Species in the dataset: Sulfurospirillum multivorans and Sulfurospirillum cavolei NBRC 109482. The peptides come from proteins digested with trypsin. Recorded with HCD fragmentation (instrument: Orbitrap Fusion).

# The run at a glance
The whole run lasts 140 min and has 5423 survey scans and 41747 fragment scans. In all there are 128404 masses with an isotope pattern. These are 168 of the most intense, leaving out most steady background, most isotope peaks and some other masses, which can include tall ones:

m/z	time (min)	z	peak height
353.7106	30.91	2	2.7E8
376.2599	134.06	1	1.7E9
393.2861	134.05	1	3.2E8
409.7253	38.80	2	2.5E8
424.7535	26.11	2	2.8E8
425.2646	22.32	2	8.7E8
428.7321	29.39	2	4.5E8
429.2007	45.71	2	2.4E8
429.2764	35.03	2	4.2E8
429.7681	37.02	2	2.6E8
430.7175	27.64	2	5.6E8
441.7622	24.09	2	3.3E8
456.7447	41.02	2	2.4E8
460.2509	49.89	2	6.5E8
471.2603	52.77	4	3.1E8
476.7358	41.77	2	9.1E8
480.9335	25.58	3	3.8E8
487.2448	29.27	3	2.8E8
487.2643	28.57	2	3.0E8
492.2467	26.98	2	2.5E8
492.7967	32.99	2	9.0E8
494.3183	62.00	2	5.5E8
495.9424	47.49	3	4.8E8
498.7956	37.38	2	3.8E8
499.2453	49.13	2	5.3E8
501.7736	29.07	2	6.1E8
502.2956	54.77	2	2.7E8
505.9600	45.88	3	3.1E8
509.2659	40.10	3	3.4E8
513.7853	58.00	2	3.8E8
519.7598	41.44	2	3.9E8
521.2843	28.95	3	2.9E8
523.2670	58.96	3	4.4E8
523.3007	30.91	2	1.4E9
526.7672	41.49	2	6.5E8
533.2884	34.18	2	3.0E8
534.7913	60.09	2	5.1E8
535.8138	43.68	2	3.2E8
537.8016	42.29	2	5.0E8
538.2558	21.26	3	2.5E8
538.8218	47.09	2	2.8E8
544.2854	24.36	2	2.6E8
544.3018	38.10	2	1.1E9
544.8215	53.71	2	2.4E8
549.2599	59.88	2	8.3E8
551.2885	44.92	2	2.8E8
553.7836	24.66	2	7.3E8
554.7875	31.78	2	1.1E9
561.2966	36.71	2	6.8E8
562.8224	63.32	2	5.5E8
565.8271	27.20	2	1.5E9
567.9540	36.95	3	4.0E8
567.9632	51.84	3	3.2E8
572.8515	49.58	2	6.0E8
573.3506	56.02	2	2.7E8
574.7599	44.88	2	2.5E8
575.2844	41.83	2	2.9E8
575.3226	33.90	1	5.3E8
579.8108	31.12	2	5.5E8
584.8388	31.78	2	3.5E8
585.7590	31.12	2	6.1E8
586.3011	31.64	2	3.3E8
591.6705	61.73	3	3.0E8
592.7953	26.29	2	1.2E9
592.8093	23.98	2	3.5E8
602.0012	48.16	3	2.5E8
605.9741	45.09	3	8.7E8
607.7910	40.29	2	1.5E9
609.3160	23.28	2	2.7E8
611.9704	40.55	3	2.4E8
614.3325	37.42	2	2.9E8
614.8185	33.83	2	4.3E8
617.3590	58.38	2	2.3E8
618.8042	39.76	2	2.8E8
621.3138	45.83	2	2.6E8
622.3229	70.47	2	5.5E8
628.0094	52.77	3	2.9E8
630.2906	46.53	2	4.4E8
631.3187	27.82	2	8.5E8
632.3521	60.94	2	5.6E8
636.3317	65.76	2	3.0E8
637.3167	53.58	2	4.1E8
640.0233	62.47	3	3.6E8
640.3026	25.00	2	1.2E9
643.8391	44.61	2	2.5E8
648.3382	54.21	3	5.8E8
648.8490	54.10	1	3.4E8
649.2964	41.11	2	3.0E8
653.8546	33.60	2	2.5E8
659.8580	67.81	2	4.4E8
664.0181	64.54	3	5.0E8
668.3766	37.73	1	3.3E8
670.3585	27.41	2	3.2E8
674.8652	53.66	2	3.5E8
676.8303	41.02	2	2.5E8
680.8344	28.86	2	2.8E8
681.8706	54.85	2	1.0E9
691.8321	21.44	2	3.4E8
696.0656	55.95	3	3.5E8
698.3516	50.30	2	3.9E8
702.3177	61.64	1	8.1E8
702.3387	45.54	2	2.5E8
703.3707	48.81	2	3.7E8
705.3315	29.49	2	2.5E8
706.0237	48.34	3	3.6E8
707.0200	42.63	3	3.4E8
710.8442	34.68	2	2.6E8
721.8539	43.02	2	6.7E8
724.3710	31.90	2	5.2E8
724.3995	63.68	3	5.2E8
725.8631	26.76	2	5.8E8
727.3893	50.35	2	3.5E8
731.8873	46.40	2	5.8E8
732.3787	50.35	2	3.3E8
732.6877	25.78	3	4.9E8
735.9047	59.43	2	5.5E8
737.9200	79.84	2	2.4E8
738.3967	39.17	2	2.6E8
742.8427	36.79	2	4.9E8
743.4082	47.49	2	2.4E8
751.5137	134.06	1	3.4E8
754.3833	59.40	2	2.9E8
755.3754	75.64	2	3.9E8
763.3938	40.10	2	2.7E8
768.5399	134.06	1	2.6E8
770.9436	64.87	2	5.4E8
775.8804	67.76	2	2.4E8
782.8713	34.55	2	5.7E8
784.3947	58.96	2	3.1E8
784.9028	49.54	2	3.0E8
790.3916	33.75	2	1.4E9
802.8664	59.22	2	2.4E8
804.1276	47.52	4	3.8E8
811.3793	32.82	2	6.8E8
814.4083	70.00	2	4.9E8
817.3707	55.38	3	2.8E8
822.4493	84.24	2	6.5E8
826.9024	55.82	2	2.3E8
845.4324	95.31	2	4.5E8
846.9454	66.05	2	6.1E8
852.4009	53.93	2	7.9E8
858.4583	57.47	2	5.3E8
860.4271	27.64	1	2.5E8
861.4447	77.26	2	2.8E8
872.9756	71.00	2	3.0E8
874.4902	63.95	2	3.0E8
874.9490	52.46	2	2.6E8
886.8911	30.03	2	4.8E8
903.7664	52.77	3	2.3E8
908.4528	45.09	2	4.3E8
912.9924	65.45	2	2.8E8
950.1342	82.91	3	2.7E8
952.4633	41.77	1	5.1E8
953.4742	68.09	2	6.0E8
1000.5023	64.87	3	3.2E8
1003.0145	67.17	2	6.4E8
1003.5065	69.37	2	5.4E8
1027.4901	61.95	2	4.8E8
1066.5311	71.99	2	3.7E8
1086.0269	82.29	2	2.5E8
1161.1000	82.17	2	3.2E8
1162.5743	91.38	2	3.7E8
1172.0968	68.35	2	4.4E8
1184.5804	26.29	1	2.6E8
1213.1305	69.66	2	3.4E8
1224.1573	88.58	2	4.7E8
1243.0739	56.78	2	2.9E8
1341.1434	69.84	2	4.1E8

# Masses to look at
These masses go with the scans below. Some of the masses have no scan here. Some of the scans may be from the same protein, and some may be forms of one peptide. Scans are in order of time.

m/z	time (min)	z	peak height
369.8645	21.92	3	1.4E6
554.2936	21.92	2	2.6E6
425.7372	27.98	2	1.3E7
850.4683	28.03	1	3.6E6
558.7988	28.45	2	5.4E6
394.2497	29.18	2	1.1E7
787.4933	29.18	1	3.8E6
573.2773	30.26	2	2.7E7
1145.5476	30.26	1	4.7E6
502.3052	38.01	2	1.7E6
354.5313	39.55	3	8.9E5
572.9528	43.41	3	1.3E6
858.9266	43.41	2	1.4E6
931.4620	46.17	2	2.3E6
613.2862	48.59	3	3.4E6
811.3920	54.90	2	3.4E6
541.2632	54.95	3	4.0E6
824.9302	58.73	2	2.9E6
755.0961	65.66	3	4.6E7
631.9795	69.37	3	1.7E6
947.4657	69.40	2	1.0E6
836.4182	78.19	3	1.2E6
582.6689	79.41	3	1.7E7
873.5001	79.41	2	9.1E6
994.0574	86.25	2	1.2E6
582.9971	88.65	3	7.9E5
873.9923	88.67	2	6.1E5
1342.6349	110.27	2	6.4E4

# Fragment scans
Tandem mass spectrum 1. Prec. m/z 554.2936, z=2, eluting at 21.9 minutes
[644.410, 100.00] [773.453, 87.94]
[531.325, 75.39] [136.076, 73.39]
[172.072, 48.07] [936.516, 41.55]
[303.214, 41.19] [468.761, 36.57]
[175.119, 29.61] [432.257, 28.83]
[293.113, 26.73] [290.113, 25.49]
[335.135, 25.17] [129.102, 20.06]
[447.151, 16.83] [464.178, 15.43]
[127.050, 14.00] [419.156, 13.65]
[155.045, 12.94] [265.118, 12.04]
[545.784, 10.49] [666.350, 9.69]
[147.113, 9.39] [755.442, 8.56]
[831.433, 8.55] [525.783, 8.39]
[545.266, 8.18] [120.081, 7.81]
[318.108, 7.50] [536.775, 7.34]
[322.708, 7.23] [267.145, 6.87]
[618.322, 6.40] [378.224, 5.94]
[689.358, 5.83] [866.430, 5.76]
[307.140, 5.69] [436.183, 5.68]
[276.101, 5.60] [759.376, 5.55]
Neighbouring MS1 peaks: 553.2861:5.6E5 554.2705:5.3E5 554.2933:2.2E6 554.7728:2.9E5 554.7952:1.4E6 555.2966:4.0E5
Peptide: GNYEIVEKR 99%
Protein: Uncharacterized protein (SMUL_2022, A0AA86AP35)
Annotation: 136.076 imm. Y; 155.045 b2-NH3; 172.072 b2; 175.119 y1; 265.118 internal YE-CO; 293.113 internal YE; 303.214 y2; 307.140 a3; 318.108 b3-NH3; 322.708 y5^2+; 335.135 b3; 378.224 y6-H2O^2+; 432.257 y3; 436.183 a4; 447.151 b4-NH3; 464.178 b4; 468.761 y7^2+; 525.783 y8^2+; 531.325 y4; 545.784 parent-NH3^2+; 644.410 y5; 755.442 y6-H2O; 773.453 y6; 936.516 y7

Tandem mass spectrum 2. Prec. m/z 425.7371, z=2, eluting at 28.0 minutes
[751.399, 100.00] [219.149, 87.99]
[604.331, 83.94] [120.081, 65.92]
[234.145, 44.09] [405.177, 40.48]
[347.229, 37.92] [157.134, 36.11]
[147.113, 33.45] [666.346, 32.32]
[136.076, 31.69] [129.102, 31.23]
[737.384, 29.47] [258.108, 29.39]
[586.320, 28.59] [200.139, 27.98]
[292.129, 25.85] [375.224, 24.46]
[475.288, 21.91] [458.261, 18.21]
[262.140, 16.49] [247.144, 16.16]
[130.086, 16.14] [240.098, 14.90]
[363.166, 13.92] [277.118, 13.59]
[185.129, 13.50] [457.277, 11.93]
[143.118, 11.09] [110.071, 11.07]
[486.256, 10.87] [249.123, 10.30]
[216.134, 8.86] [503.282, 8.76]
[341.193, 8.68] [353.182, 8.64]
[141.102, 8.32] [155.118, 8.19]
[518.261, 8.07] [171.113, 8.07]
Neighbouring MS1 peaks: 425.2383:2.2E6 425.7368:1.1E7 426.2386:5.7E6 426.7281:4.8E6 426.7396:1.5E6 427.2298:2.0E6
Peptide: VFEQLSK 98%
Protein: Uncharacterized protein (SMUL_2022, A0AA86AP35)
Annotation: 120.081 imm. F; 129.102 y1-H2O; 130.086 y1-NH3; 147.113 y1; 216.134 y2-H2O; 219.149 a2; 234.145 y2; 240.098 internal EQ-H2O; 247.144 b2; 249.123 internal FE-CO; 258.108 internal EQ; 277.118 internal FE; 347.229 y3; 405.177 internal FEQ; 457.277 y4-H2O; 458.261 y4-NH3; 475.288 y4; 518.261 internal FEQL; 586.320 y5-H2O; 604.331 y5; 751.399 y6

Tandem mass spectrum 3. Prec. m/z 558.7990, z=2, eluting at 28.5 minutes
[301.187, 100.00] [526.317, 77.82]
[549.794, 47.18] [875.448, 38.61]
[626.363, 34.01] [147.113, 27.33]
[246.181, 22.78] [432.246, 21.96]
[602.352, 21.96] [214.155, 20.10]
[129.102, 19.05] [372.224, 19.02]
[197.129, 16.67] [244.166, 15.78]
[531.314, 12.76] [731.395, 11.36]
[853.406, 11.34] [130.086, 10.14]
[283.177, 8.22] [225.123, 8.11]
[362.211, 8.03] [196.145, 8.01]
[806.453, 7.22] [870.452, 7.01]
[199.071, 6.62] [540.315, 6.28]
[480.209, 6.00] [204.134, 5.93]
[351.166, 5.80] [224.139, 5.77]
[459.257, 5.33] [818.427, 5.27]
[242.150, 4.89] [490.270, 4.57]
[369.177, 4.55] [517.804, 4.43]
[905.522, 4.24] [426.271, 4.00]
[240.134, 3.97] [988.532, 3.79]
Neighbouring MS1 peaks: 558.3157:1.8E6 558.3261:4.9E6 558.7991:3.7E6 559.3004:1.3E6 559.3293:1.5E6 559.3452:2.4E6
Peptide: QLGSEAVGEVK 99%
Protein: Dinucleotide-utilizing enzyme (SMUL_0255, A0AA86AKH9)
Annotation: 129.102 y1-H2O; 130.086 y1-NH3; 147.113 y1; 214.155 a2; 224.139 b2-H2O; 225.123 b2-NH3; 242.150 b2; 246.181 y2; 369.177 b4-NH3; 432.246 y4; 531.314 y5; 549.794 parent-H2O^2+; 602.352 y6; 731.395 y7; 818.427 y8; 853.406 b9-H2O; 875.448 y9; 988.532 y10

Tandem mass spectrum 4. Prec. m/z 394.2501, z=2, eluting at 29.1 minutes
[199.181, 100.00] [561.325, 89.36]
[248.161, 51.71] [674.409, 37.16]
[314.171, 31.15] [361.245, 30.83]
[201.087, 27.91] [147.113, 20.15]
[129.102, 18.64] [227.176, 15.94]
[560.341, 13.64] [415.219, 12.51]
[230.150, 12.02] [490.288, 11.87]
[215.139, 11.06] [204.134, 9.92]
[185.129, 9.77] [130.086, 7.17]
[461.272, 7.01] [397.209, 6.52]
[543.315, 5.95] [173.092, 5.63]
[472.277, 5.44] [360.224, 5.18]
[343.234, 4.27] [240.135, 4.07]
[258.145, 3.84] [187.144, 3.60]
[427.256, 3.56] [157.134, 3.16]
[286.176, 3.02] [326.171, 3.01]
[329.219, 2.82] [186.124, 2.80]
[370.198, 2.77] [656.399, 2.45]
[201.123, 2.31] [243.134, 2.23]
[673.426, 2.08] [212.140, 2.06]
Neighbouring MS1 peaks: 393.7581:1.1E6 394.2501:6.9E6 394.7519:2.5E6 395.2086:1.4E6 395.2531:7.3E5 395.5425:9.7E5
Peptide: IIAELTK 99%
Protein: D-3-phosphoglycerate dehydrogenase (serA, A0AA86DXH8)
Annotation: 129.102 y1-H2O; 130.086 y1-NH3; 147.113 y1; 157.134 internal IA-CO; 173.092 internal AE-CO; 185.129 internal IA; 187.144 internal LT-CO; 199.181 a2; 201.087 internal AE; 215.139 internal LT; 227.176 b2; 230.150 y2-H2O; 243.134 internal EL; 248.161 y2; 314.171 internal IAE; 343.234 y3-H2O; 361.245 y3; 415.219 internal AELT; 427.256 b4; 472.277 y4-H2O; 490.288 y4; 543.315 y5-H2O; 561.325 y5; 656.399 y6-H2O; 674.409 y6
Probably co-isolated: LIVTGVGK (2+), giving 204.134 y2; 360.224 y4; 461.272 y5; 560.341 y6; 673.426 y7

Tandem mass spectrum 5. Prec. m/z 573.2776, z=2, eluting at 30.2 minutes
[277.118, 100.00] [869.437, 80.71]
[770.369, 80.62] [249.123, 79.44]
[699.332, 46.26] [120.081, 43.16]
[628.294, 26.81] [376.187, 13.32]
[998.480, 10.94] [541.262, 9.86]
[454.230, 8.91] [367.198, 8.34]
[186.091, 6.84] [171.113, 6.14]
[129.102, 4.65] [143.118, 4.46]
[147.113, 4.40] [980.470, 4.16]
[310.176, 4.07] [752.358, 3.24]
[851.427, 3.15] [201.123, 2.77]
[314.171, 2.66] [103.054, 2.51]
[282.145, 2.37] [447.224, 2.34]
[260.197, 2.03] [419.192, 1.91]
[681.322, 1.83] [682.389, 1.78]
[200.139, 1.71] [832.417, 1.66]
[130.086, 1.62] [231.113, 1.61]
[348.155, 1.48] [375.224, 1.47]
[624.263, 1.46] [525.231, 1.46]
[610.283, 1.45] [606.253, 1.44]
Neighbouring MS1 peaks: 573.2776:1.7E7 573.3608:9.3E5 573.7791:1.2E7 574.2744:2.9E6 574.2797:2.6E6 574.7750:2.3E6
Peptide: FEVAASSSGYK 99%
Protein: D-3-phosphoglycerate dehydrogenase (serA, A0AA86DXH8)
Annotation: 120.081 imm. F; 129.102 y1-H2O; 130.086 y1-NH3; 143.118 internal VA-CO; 147.113 y1; 171.113 internal VA; 249.123 a2; 277.118 b2; 310.176 y2; 367.198 y3; 376.187 b3; 447.224 b4; 454.230 y4; 541.262 y5; 610.283 y6-H2O; 628.294 y6; 681.322 y7-H2O; 699.332 y7; 752.358 y8-H2O; 770.369 y8; 851.427 y9-H2O; 869.437 y9; 980.470 y10-H2O; 998.480 y10

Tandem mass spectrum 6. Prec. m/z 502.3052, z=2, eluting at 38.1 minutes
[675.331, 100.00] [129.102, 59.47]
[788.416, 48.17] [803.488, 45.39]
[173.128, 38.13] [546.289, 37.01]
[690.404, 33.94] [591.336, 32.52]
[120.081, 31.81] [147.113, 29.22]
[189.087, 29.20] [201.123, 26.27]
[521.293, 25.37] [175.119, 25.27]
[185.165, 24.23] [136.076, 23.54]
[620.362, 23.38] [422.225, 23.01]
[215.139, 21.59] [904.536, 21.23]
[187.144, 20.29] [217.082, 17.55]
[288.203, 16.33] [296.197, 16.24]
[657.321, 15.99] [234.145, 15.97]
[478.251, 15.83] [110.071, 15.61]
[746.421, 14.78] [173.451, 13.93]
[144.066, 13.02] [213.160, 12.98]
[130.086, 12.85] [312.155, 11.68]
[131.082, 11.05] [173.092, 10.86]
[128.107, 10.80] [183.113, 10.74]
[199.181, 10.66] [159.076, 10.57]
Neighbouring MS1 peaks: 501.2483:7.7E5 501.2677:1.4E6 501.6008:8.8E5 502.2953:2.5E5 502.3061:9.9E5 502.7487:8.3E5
Peptide: VTLVLTTEK 99%
Protein: D-3-phosphoglycerate dehydrogenase (serA, A0AA86DXH8)
Annotation: 129.102 y1-H2O; 130.086 y1-NH3; 147.113 y1; 173.128 a2; 183.113 b2-H2O; 201.123 b2; 296.197 b3-H2O; 478.251 y4; 591.336 y5; 690.404 y6; 803.488 y7; 904.536 y8

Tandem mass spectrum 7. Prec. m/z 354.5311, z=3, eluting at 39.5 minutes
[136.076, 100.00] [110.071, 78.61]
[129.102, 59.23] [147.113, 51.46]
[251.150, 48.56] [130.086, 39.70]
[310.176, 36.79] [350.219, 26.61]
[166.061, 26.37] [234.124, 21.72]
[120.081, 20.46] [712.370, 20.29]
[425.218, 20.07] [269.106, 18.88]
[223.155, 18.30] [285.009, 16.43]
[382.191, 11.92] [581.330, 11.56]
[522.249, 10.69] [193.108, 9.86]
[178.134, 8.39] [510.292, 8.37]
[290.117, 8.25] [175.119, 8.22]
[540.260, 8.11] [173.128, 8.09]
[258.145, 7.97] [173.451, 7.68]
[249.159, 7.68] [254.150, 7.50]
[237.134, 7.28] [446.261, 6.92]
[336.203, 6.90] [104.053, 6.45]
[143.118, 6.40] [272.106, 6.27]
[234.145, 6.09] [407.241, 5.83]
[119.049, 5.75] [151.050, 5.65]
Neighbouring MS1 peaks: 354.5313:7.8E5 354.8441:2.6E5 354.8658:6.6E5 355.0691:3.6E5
Peptide: VLHMASLYK 99%
Protein: Dinucleotide-utilizing enzyme (SMUL_0255, A0AA86AKH9)
Annotation: 104.053 imm. M; 110.071 imm. H; 129.102 y1-H2O; 130.086 y1-NH3; 136.076 imm. Y; 147.113 y1; 223.155 internal LH-CO; 251.150 internal LH; 269.106 internal HM; 272.106 internal MAS-H2O; 290.117 internal MAS; 310.176 y2; 350.219 b3; 382.191 internal LHM; 425.218 y7^2+; 510.292 y4; 581.330 y5; 712.370 y6

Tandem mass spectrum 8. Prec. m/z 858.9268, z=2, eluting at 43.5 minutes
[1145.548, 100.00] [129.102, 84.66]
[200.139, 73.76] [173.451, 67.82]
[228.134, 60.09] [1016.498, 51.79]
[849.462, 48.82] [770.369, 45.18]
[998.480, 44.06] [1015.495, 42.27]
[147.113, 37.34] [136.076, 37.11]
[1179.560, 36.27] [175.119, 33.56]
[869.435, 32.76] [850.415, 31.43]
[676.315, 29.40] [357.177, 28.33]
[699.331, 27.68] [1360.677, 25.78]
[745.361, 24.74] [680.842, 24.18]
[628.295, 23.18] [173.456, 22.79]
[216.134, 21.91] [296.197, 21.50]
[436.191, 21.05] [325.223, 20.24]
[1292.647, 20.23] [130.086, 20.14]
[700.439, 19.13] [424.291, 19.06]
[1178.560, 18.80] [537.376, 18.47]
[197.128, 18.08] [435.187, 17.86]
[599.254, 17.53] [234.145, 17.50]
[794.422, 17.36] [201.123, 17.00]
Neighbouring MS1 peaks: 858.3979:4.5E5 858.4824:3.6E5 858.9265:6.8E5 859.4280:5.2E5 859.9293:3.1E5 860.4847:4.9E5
Compared with scan 5, the neutral mass is about 571.30 Da heavier. Shared peaks include that scan's y1, y6, y7, y8, y9 and y10.
Peptide: NIESKFEVAASSSGYK 99%
Protein: D-3-phosphoglycerate dehydrogenase (serA, A0AA86DXH8)
Annotation: 129.102 y1-H2O; 130.086 y1-NH3; 136.076 imm. Y; 147.113 y1; 200.139 a2; 216.134 internal SK; 228.134 b2; 357.177 b3; 628.295 y6; 680.842 y13^2+; 699.331 y7; 745.361 y14^2+; 770.369 y8; 850.415 parent-NH3^2+; 869.435 y9; 998.480 y10; 1145.548 y11; 1360.677 y13
Probably co-isolated: KPVVIYPELPESSEK (2+), giving 325.223 b3; 424.291 b4; 537.376 b5; 676.315 y6; 700.439 b6; 1015.495 y9; 1178.560 y10

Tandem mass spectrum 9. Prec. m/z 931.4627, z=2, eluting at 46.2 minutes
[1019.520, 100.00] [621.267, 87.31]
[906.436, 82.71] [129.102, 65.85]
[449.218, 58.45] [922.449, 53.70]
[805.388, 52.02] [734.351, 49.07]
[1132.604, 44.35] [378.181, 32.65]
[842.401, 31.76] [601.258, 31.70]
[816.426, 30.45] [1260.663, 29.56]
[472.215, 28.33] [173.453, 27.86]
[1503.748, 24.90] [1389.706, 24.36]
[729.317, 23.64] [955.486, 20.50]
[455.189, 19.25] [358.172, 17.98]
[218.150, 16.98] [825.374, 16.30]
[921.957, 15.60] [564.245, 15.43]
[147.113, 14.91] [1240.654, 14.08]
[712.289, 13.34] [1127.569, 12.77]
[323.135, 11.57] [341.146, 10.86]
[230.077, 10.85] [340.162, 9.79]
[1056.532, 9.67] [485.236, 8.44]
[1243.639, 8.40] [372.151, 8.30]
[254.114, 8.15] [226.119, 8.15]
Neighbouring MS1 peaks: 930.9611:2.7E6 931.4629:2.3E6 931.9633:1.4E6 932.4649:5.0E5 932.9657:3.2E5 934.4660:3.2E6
Peptide: NDKNEQILTAIGDAC(cam)AK isolated at M+1 99%
Protein: Uncharacterized protein (SMUL_2022, A0AA86AP35)
Annotation: 129.102 y1-H2O; 147.113 y1; 218.150 y2; 230.077 b2; 340.162 b3-H2O; 341.146 b3-NH3; 358.172 b3; 372.151 internal NEQ; 378.181 y3; 449.218 y4; 455.189 b4-NH3; 472.215 b4; 485.236 internal NEQI; 564.245 y5; 601.258 b5; 621.267 y6; 712.289 b6-NH3; 729.317 b6; 734.351 y7; 805.388 y8; 816.426 y15^2+; 825.374 b7-NH3; 842.401 b7; 906.436 y9; 921.957 parent-H2O^2+; 922.449 parent-NH3^2+; 955.486 b8; 1019.520 y10; 1056.532 b9; 1127.569 b10; 1132.604 y11; 1240.654 b11; 1243.639 y12-NH3; 1260.663 y12; 1389.706 y13; 1503.748 y14

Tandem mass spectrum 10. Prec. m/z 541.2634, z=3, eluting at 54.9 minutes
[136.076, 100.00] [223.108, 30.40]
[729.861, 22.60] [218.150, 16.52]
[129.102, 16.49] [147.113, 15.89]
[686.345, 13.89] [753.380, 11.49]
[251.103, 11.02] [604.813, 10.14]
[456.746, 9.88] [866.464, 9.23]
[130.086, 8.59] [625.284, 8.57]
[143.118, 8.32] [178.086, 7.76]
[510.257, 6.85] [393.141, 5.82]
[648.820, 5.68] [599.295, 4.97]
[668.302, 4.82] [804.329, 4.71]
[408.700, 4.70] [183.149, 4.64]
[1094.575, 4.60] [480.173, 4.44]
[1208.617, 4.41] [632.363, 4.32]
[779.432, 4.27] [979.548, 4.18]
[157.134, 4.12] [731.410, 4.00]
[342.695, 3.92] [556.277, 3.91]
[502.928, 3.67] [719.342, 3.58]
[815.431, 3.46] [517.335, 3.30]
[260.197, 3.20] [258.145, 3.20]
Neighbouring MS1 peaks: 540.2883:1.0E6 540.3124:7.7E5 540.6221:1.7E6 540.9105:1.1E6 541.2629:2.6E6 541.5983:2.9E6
Peptide: YSYNDLLKDYEAK 99%
Protein: Uncharacterized protein (SMUL_2022, A0AA86AP35)
Annotation: 129.102 y1-H2O; 130.086 y1-NH3; 136.076 imm. Y; 147.113 y1; 218.150 y2; 223.108 a2; 251.103 b2; 393.141 internal YND; 480.173 internal SYND; 510.257 y4; 604.813 y10^2+; 625.284 y5; 686.345 y11^2+; 729.861 y12^2+; 753.380 y6; 866.464 y7; 979.548 y8; 1094.575 y9; 1208.617 y10

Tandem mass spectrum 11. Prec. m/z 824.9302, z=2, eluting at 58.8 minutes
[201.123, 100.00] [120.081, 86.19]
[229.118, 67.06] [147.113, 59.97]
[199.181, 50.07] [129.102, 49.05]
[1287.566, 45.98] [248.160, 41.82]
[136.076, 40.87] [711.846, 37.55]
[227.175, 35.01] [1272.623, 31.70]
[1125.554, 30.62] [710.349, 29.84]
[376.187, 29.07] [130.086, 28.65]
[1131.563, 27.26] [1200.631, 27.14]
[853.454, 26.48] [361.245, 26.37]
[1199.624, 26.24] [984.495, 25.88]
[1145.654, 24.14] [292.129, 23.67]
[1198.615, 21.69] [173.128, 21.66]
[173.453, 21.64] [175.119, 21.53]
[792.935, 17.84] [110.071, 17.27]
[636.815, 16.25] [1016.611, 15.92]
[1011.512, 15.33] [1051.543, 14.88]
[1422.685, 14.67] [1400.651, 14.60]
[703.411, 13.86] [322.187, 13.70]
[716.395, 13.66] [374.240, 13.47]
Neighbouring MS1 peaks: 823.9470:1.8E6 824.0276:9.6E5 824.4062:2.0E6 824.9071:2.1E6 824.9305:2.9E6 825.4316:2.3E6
Peptide: LIYQFMHDNINLK 99%
Protein: Uncharacterized protein (SMUL_2022, A0AA86AP35)
Annotation: 110.071 imm. H; 120.081 imm. F; 129.102 y1-H2O; 130.086 y1-NH3; 136.076 imm. Y; 147.113 y1; 199.181 a2; 227.175 b2; 374.240 y3; 711.846 y11^2+; 716.395 y6; 853.454 y7; 984.495 y8; 1131.563 y9; 1422.685 y11

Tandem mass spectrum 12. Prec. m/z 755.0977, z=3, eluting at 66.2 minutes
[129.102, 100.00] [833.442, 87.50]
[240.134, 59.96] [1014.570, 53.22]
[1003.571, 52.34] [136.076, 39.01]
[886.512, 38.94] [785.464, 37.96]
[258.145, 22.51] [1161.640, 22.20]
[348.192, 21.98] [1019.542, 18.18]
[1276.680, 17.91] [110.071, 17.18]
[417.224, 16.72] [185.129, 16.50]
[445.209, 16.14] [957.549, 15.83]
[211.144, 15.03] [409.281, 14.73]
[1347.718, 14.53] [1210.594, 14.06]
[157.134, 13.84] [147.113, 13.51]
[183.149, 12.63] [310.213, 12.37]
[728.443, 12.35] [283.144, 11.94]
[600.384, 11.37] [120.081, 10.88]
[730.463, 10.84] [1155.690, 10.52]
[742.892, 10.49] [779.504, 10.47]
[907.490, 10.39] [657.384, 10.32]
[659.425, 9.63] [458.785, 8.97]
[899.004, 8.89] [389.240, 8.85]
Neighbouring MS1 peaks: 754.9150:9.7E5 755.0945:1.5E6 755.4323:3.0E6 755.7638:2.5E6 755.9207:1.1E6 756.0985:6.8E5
Peptide: no peptide assigned

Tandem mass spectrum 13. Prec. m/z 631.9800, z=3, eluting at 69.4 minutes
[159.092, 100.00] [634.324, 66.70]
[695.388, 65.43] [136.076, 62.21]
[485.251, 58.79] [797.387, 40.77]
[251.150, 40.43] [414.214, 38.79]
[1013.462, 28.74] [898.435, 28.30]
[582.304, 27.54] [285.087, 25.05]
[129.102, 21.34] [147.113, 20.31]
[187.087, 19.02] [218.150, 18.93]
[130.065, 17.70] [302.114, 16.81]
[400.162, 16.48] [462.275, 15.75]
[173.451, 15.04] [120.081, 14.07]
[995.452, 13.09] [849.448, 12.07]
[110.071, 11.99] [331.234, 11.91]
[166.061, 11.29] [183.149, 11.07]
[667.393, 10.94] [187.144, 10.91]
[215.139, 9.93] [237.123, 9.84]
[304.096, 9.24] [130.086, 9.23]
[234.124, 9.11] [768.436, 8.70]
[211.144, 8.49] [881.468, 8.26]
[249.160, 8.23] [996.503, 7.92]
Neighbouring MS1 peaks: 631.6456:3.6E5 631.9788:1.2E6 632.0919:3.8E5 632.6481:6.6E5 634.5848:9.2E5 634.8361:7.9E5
Peptide: IHYAPIWDTYGDMLAK 99%
Protein: Dinucleotide-utilizing enzyme (SMUL_0255, A0AA86AKH9)
Annotation: 110.071 imm. H; 129.102 y1-H2O; 130.086 y1-NH3; 136.076 imm. Y; 147.113 y1; 159.092 imm. W; 183.149 internal PI-CO; 211.144 internal PI; 218.150 y2; 234.124 b4-H2O^2+; 251.150 b2; 302.114 internal WD; 304.096 internal GDM; 331.234 y3; 414.214 b3; 462.275 y4; 485.251 b4; 582.304 b5; 634.324 y6; 667.393 a6; 695.388 b6; 797.387 y7; 881.468 b7; 898.435 y8; 995.452 y9-H2O; 996.503 b8; 1013.462 y9

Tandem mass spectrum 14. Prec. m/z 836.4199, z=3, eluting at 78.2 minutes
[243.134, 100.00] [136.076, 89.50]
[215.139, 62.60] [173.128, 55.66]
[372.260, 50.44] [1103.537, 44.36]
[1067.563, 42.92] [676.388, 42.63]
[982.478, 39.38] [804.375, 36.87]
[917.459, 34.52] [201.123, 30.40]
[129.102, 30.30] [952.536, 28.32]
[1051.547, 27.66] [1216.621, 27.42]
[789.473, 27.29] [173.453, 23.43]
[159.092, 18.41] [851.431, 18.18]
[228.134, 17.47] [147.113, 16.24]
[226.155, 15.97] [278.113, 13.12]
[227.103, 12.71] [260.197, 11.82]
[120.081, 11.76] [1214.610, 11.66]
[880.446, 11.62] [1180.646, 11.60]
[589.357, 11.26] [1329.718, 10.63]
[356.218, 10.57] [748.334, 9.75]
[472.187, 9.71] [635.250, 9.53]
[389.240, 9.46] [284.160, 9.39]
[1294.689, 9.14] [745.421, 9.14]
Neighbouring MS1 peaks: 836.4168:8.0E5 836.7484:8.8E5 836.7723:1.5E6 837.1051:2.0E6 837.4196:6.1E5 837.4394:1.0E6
Peptide: IEISTPEMNYLLWLSDDDPKK 99%
Protein: Uncharacterized protein (SMUL_2022, A0AA86AP35)
Annotation: 129.102 y1-H2O; 136.076 imm. Y; 147.113 y1; 159.092 imm. W; 215.139 a2; 226.155 internal PK; 227.103 internal PE; 243.134 b2; 278.113 internal NY; 356.218 b3; 372.260 y3; 472.187 internal PEMN; 635.250 internal PEMNY; 748.334 internal PEMNYL; 804.375 y7; 917.459 y8; 982.478 y16^2+; 1103.537 y9; 1216.621 y10
Probably co-isolated: SLYGEKPYLYNLDYLSSIEIK (3+), giving 201.123 b2; 260.197 y2; 389.240 y3; 589.357 y5; 676.388 y6; 789.473 y7; 952.536 y8; 1051.547 b9; 1067.563 y9; 1180.646 y10; 1214.610 b10; 1294.689 y11

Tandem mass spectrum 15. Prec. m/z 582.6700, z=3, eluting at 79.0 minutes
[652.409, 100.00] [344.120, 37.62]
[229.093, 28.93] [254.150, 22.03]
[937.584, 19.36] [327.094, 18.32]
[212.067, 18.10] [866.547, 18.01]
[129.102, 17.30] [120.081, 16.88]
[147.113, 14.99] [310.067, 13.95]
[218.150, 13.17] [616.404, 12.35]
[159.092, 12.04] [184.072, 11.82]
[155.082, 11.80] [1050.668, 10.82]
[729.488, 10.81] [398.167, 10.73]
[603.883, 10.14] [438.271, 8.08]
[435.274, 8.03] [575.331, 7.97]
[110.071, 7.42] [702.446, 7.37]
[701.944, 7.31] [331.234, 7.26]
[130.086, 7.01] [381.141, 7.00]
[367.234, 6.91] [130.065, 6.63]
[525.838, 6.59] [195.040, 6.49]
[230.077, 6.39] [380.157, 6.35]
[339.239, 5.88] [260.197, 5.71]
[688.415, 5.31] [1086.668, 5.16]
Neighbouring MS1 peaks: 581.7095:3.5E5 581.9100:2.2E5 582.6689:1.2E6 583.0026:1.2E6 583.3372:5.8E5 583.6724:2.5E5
Peptide: NNDVPGVIAHIATILAK 99%
Protein: D-3-phosphoglycerate dehydrogenase (serA, A0AA86DXH8)
Annotation: 110.071 imm. H; 129.102 y1-H2O; 130.086 y1-NH3; 147.113 y1; 155.082 internal PG; 212.067 b2-NH3; 218.150 y2; 229.093 b2; 230.077 internal ND; 254.150 internal VPG; 327.094 b3-NH3; 331.234 y3; 344.120 b3; 367.234 internal PGVI; 435.274 internal IAHI; 438.271 internal PGVIA; 525.838 y10^2+; 575.331 internal PGVIAH; 603.883 y12^2+; 616.404 y6; 652.409 y13^2+; 701.944 y14^2+; 702.446 y14^2+ iso1; 729.488 y7; 866.547 y8; 937.584 y9; 1050.668 y10

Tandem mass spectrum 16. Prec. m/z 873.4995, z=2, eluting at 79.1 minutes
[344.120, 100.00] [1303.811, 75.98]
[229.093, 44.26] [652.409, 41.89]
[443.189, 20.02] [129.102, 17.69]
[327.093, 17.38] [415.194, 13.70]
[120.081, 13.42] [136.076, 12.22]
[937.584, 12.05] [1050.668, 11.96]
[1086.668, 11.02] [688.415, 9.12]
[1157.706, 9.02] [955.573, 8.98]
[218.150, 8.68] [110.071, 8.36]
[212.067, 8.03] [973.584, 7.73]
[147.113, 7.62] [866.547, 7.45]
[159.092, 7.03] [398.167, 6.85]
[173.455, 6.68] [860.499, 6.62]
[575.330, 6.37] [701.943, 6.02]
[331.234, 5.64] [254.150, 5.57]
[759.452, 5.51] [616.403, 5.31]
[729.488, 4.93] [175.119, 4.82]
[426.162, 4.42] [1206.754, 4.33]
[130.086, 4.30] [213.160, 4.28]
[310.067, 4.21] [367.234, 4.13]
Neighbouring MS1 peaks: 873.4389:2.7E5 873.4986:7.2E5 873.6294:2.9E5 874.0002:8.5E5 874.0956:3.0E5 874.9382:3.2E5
Same neutral mass as scan 15, at another charge and at about the same time. Shared peaks include that scan's y3, y6, y7, y8, y9, y10, y13^2+ and y14^2+.
Peptide: NNDVPGVIAHIATILAK 99%
Protein: D-3-phosphoglycerate dehydrogenase (serA, A0AA86DXH8)
Annotation: 110.071 imm. H; 129.102 y1-H2O; 130.086 y1-NH3; 147.113 y1; 212.067 b2-NH3; 213.160 internal VI; 218.150 y2; 229.093 b2; 254.150 internal VPG; 327.093 b3-NH3; 331.234 y3; 344.120 b3; 367.234 internal PGVI; 415.194 a4; 426.162 b4-NH3; 443.189 b4; 575.330 internal PGVIAH; 616.403 y6; 652.409 y13^2+; 701.943 y14^2+; 729.488 y7; 759.452 y15^2+; 866.547 y8; 937.584 y9; 1050.668 y10; 1206.754 y12; 1303.811 y13

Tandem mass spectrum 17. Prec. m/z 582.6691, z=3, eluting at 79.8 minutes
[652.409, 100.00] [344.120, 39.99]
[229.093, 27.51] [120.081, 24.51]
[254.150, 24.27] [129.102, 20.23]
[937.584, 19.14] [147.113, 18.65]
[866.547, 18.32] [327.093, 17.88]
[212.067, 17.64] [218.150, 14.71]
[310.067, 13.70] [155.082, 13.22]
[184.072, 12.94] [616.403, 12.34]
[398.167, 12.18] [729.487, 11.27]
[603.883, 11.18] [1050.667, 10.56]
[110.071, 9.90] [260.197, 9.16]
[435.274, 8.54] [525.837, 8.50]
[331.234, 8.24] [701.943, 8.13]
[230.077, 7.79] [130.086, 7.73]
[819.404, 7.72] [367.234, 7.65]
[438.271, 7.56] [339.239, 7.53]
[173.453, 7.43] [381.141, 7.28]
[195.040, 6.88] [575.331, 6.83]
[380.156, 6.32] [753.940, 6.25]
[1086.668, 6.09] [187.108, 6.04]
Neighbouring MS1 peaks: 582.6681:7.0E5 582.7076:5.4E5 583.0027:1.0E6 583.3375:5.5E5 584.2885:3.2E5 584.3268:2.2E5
The same neutral mass as scan 16, at another charge. The peaks in common include scan 16's y3, y6, y7, y8, y9, y10, y13^2+ and y14^2+.
Peptide: NNDVPGVIAHIATILAK 99%
Protein: D-3-phosphoglycerate dehydrogenase (serA, A0AA86DXH8)
Annotation: 110.071 imm. H; 129.102 y1-H2O; 130.086 y1-NH3; 147.113 y1; 155.082 internal PG; 212.067 b2-NH3; 218.150 y2; 229.093 b2; 230.077 internal ND; 254.150 internal VPG; 327.093 b3-NH3; 331.234 y3; 344.120 b3; 367.234 internal PGVI; 435.274 internal IAHI; 438.271 internal PGVIA; 525.837 y10^2+; 575.331 internal PGVIAH; 603.883 y12^2+; 616.403 y6; 652.409 y13^2+; 701.943 y14^2+; 729.487 y7; 866.547 y8; 937.584 y9; 1050.667 y10

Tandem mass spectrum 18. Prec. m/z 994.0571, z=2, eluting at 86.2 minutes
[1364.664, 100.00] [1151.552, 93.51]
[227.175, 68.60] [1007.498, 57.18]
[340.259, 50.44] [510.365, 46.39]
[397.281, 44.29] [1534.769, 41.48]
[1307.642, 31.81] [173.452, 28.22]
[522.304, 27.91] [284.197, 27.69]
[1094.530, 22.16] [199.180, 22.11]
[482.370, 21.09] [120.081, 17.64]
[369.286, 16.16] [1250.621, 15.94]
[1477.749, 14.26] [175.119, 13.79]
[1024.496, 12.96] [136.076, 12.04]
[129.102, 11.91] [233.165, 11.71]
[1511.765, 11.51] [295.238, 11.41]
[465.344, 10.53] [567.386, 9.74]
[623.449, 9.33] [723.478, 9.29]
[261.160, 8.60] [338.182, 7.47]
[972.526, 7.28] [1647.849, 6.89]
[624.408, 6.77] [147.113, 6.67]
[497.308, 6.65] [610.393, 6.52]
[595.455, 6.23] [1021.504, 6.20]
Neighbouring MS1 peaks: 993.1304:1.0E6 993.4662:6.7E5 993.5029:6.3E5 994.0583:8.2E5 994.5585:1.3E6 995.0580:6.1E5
Peptide: ILLLGIGGVGSPC(cam)LDALYR 99%
Protein: Dinucleotide-utilizing enzyme (SMUL_0255, A0AA86AKH9)
Annotation: 136.076 imm. Y; 175.119 y1; 199.180 a2; 227.175 b2; 284.197 internal LLG; 338.182 y2; 340.259 b3; 397.281 internal LLLG; 482.370 a5; 510.365 b5; 522.304 y4; 595.455 a6; 623.449 b6; 1007.498 y8; 1094.530 y9; 1151.552 y10; 1250.621 y11; 1307.642 y12; 1364.664 y13; 1477.749 y14; 1534.769 y15; 1647.849 y16

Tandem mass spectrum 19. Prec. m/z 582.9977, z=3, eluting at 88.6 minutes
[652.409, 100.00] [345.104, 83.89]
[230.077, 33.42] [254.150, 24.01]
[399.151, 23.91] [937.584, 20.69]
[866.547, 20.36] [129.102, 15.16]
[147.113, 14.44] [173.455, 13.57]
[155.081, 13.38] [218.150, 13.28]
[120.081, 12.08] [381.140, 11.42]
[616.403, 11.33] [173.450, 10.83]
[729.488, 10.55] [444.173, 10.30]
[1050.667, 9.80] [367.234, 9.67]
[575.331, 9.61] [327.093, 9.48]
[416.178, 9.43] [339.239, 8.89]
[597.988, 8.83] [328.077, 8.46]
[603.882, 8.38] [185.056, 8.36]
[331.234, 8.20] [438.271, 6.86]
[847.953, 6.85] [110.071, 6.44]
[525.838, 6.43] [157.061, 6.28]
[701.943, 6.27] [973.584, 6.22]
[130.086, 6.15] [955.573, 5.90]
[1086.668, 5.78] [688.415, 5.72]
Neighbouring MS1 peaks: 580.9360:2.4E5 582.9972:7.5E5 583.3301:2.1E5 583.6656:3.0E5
Against scan 15, the neutral mass is about 0.98 Da heavier. Shared peaks include that scan's y7, y8, y9, y10, y10^2+, y12^2+, y13^2+ and y14^2+. Moved by the same mass: scan 15's b2 to 230.077, b3 to 345.104.
Peptide: N(deam)NDVPGVIAHIATILAK 50%; else NN(deam)DVPGVIAHIATILAK 45%
Protein: D-3-phosphoglycerate dehydrogenase (serA, A0AA86DXH8)
Annotation (best match): 110.071 imm. H; 129.102 y1-H2O; 130.086 y1-NH3; 147.113 y1; 155.081 internal PG; 218.150 y2; 230.077 b2; 254.150 internal VPG; 327.093 b3-H2O; 328.077 b3-NH3; 331.234 y3; 345.104 b3; 367.234 internal PGVI; 416.178 a4; 438.271 internal PGVIA; 444.173 b4; 525.838 y10^2+; 575.331 internal PGVIAH; 603.882 y12^2+; 616.403 y6; 652.409 y13^2+; 701.943 y14^2+; 729.488 y7; 866.547 y8; 937.584 y9; 1050.667 y10

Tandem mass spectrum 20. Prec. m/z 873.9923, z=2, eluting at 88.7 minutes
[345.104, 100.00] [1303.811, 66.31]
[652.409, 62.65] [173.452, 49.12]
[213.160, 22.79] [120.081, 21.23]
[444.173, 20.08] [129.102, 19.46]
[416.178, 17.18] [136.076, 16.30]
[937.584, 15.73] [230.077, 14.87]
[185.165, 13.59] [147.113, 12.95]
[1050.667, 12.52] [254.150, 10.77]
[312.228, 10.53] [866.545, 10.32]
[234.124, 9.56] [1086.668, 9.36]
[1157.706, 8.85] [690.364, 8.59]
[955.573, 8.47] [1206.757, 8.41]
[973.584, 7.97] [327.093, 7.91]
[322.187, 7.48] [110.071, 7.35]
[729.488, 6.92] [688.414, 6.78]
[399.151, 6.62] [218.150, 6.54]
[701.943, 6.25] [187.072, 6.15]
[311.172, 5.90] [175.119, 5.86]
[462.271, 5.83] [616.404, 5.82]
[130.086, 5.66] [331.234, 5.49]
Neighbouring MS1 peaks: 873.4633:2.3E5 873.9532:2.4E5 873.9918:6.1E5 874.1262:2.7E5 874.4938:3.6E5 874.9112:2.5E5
Relative to scan 15, the neutral mass is about 0.98 Da heavier. The peaks in common include that scan's y3, y6, y7, y8, y9, y10, y13^2+ and y14^2+. Shifted by that mass: scan 15's b2 to 230.077, b3 to 345.104.
Peptide: NN(deam)DVPGVIAHIATILAK 55%; else N(deam)NDVPGVIAHIATILAK 40%
Protein: D-3-phosphoglycerate dehydrogenase (serA, A0AA86DXH8)
Annotation (best match): 110.071 imm. H; 129.102 y1-H2O; 130.086 y1-NH3; 147.113 y1; 185.165 internal VI-CO; 213.160 internal VI; 218.150 y2; 230.077 b2; 254.150 internal VPG; 322.187 internal IAH; 327.093 b3-H2O; 331.234 y3; 345.104 b3; 416.178 a4; 444.173 b4; 616.404 y6; 652.409 y13^2+; 701.943 y14^2+; 729.488 y7; 866.545 y8; 937.584 y9; 1050.667 y10; 1206.757 y12; 1303.811 y13

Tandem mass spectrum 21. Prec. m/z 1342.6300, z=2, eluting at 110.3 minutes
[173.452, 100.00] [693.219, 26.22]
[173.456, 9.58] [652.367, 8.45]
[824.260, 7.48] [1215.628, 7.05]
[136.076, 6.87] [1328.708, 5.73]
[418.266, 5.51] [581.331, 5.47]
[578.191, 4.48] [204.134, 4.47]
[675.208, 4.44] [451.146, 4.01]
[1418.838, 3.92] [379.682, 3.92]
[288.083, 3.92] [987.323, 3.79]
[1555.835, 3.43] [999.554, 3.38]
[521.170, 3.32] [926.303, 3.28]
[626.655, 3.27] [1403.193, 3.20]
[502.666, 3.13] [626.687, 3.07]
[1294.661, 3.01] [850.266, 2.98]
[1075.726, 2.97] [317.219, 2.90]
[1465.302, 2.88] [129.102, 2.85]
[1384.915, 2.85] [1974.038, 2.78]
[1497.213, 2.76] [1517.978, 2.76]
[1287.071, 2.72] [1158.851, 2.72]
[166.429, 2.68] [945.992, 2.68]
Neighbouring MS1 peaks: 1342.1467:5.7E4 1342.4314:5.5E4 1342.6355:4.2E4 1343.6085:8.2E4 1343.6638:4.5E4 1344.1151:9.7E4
Peptide: unassigned

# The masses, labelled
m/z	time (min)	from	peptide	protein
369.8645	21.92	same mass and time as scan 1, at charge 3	GNYEIVEKR	Uncharacterized protein (A0AA86AP35)
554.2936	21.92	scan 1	GNYEIVEKR	Uncharacterized protein (A0AA86AP35)
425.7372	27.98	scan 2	VFEQLSK	Uncharacterized protein (A0AA86AP35)
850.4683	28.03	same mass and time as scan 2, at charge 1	VFEQLSK	Uncharacterized protein (A0AA86AP35)
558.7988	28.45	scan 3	QLGSEAVGEVK	Dinucleotide-utilizing enzyme (A0AA86AKH9)
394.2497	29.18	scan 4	IIAELTK	serA
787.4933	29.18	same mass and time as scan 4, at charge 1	IIAELTK	serA
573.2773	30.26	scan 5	FEVAASSSGYK	serA
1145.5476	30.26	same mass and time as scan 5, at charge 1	FEVAASSSGYK	serA
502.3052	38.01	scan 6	VTLVLTTEK	serA
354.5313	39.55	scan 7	VLHMASLYK	Dinucleotide-utilizing enzyme (A0AA86AKH9)
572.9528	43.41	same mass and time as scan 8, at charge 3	NIESKFEVAASSSGYK	serA
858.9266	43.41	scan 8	NIESKFEVAASSSGYK	serA
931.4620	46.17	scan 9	NDKNEQILTAIGDAC(cam)AK isolated at M+1	Uncharacterized protein (A0AA86AP35)
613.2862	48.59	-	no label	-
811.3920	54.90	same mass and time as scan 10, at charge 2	YSYNDLLKDYEAK	Uncharacterized protein (A0AA86AP35)
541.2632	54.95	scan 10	YSYNDLLKDYEAK	Uncharacterized protein (A0AA86AP35)
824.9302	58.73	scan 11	LIYQFMHDNINLK	Uncharacterized protein (A0AA86AP35)
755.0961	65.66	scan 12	no label	-
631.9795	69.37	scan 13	IHYAPIWDTYGDMLAK	Dinucleotide-utilizing enzyme (A0AA86AKH9)
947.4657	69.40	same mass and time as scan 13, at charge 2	IHYAPIWDTYGDMLAK	Dinucleotide-utilizing enzyme (A0AA86AKH9)
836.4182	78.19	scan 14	IEISTPEMNYLLWLSDDDPKK	Uncharacterized protein (A0AA86AP35)
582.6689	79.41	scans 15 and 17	NNDVPGVIAHIATILAK	serA
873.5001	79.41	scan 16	NNDVPGVIAHIATILAK	serA
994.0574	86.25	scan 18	ILLLGIGGVGSPC(cam)LDALYR	Dinucleotide-utilizing enzyme (A0AA86AKH9)
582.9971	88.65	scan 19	N(deam)NDVPGVIAHIATILAK (site uncertain)	serA
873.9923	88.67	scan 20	NN(deam)DVPGVIAHIATILAK (site uncertain)	serA
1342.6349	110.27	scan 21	no label	-

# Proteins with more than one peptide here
- Scans 1, 2, 9, 10, 11 and 14: 6 peptides of Uncharacterized protein (SMUL_2022, A0AA86AP35). These scans cover residues 18-30, 46-62, 98-110 and 124-160 of its 178 residues.
- Scans 3, 7, 13 and 18: 4 peptides of Dinucleotide-utilizing enzyme (SMUL_0255, A0AA86AKH9). These scans cover residues 24-42, 64-83 and 144-159 of its 214 residues.
- Scans 4, 5, 6, 8, 15, 16, 17, 19 and 20: 5 peptides of D-3-phosphoglycerate dehydrogenase (serA, A0AA86DXH8). These scans cover residues 398-413, 416-424, 462-478 and 510-516 of its 528 residues.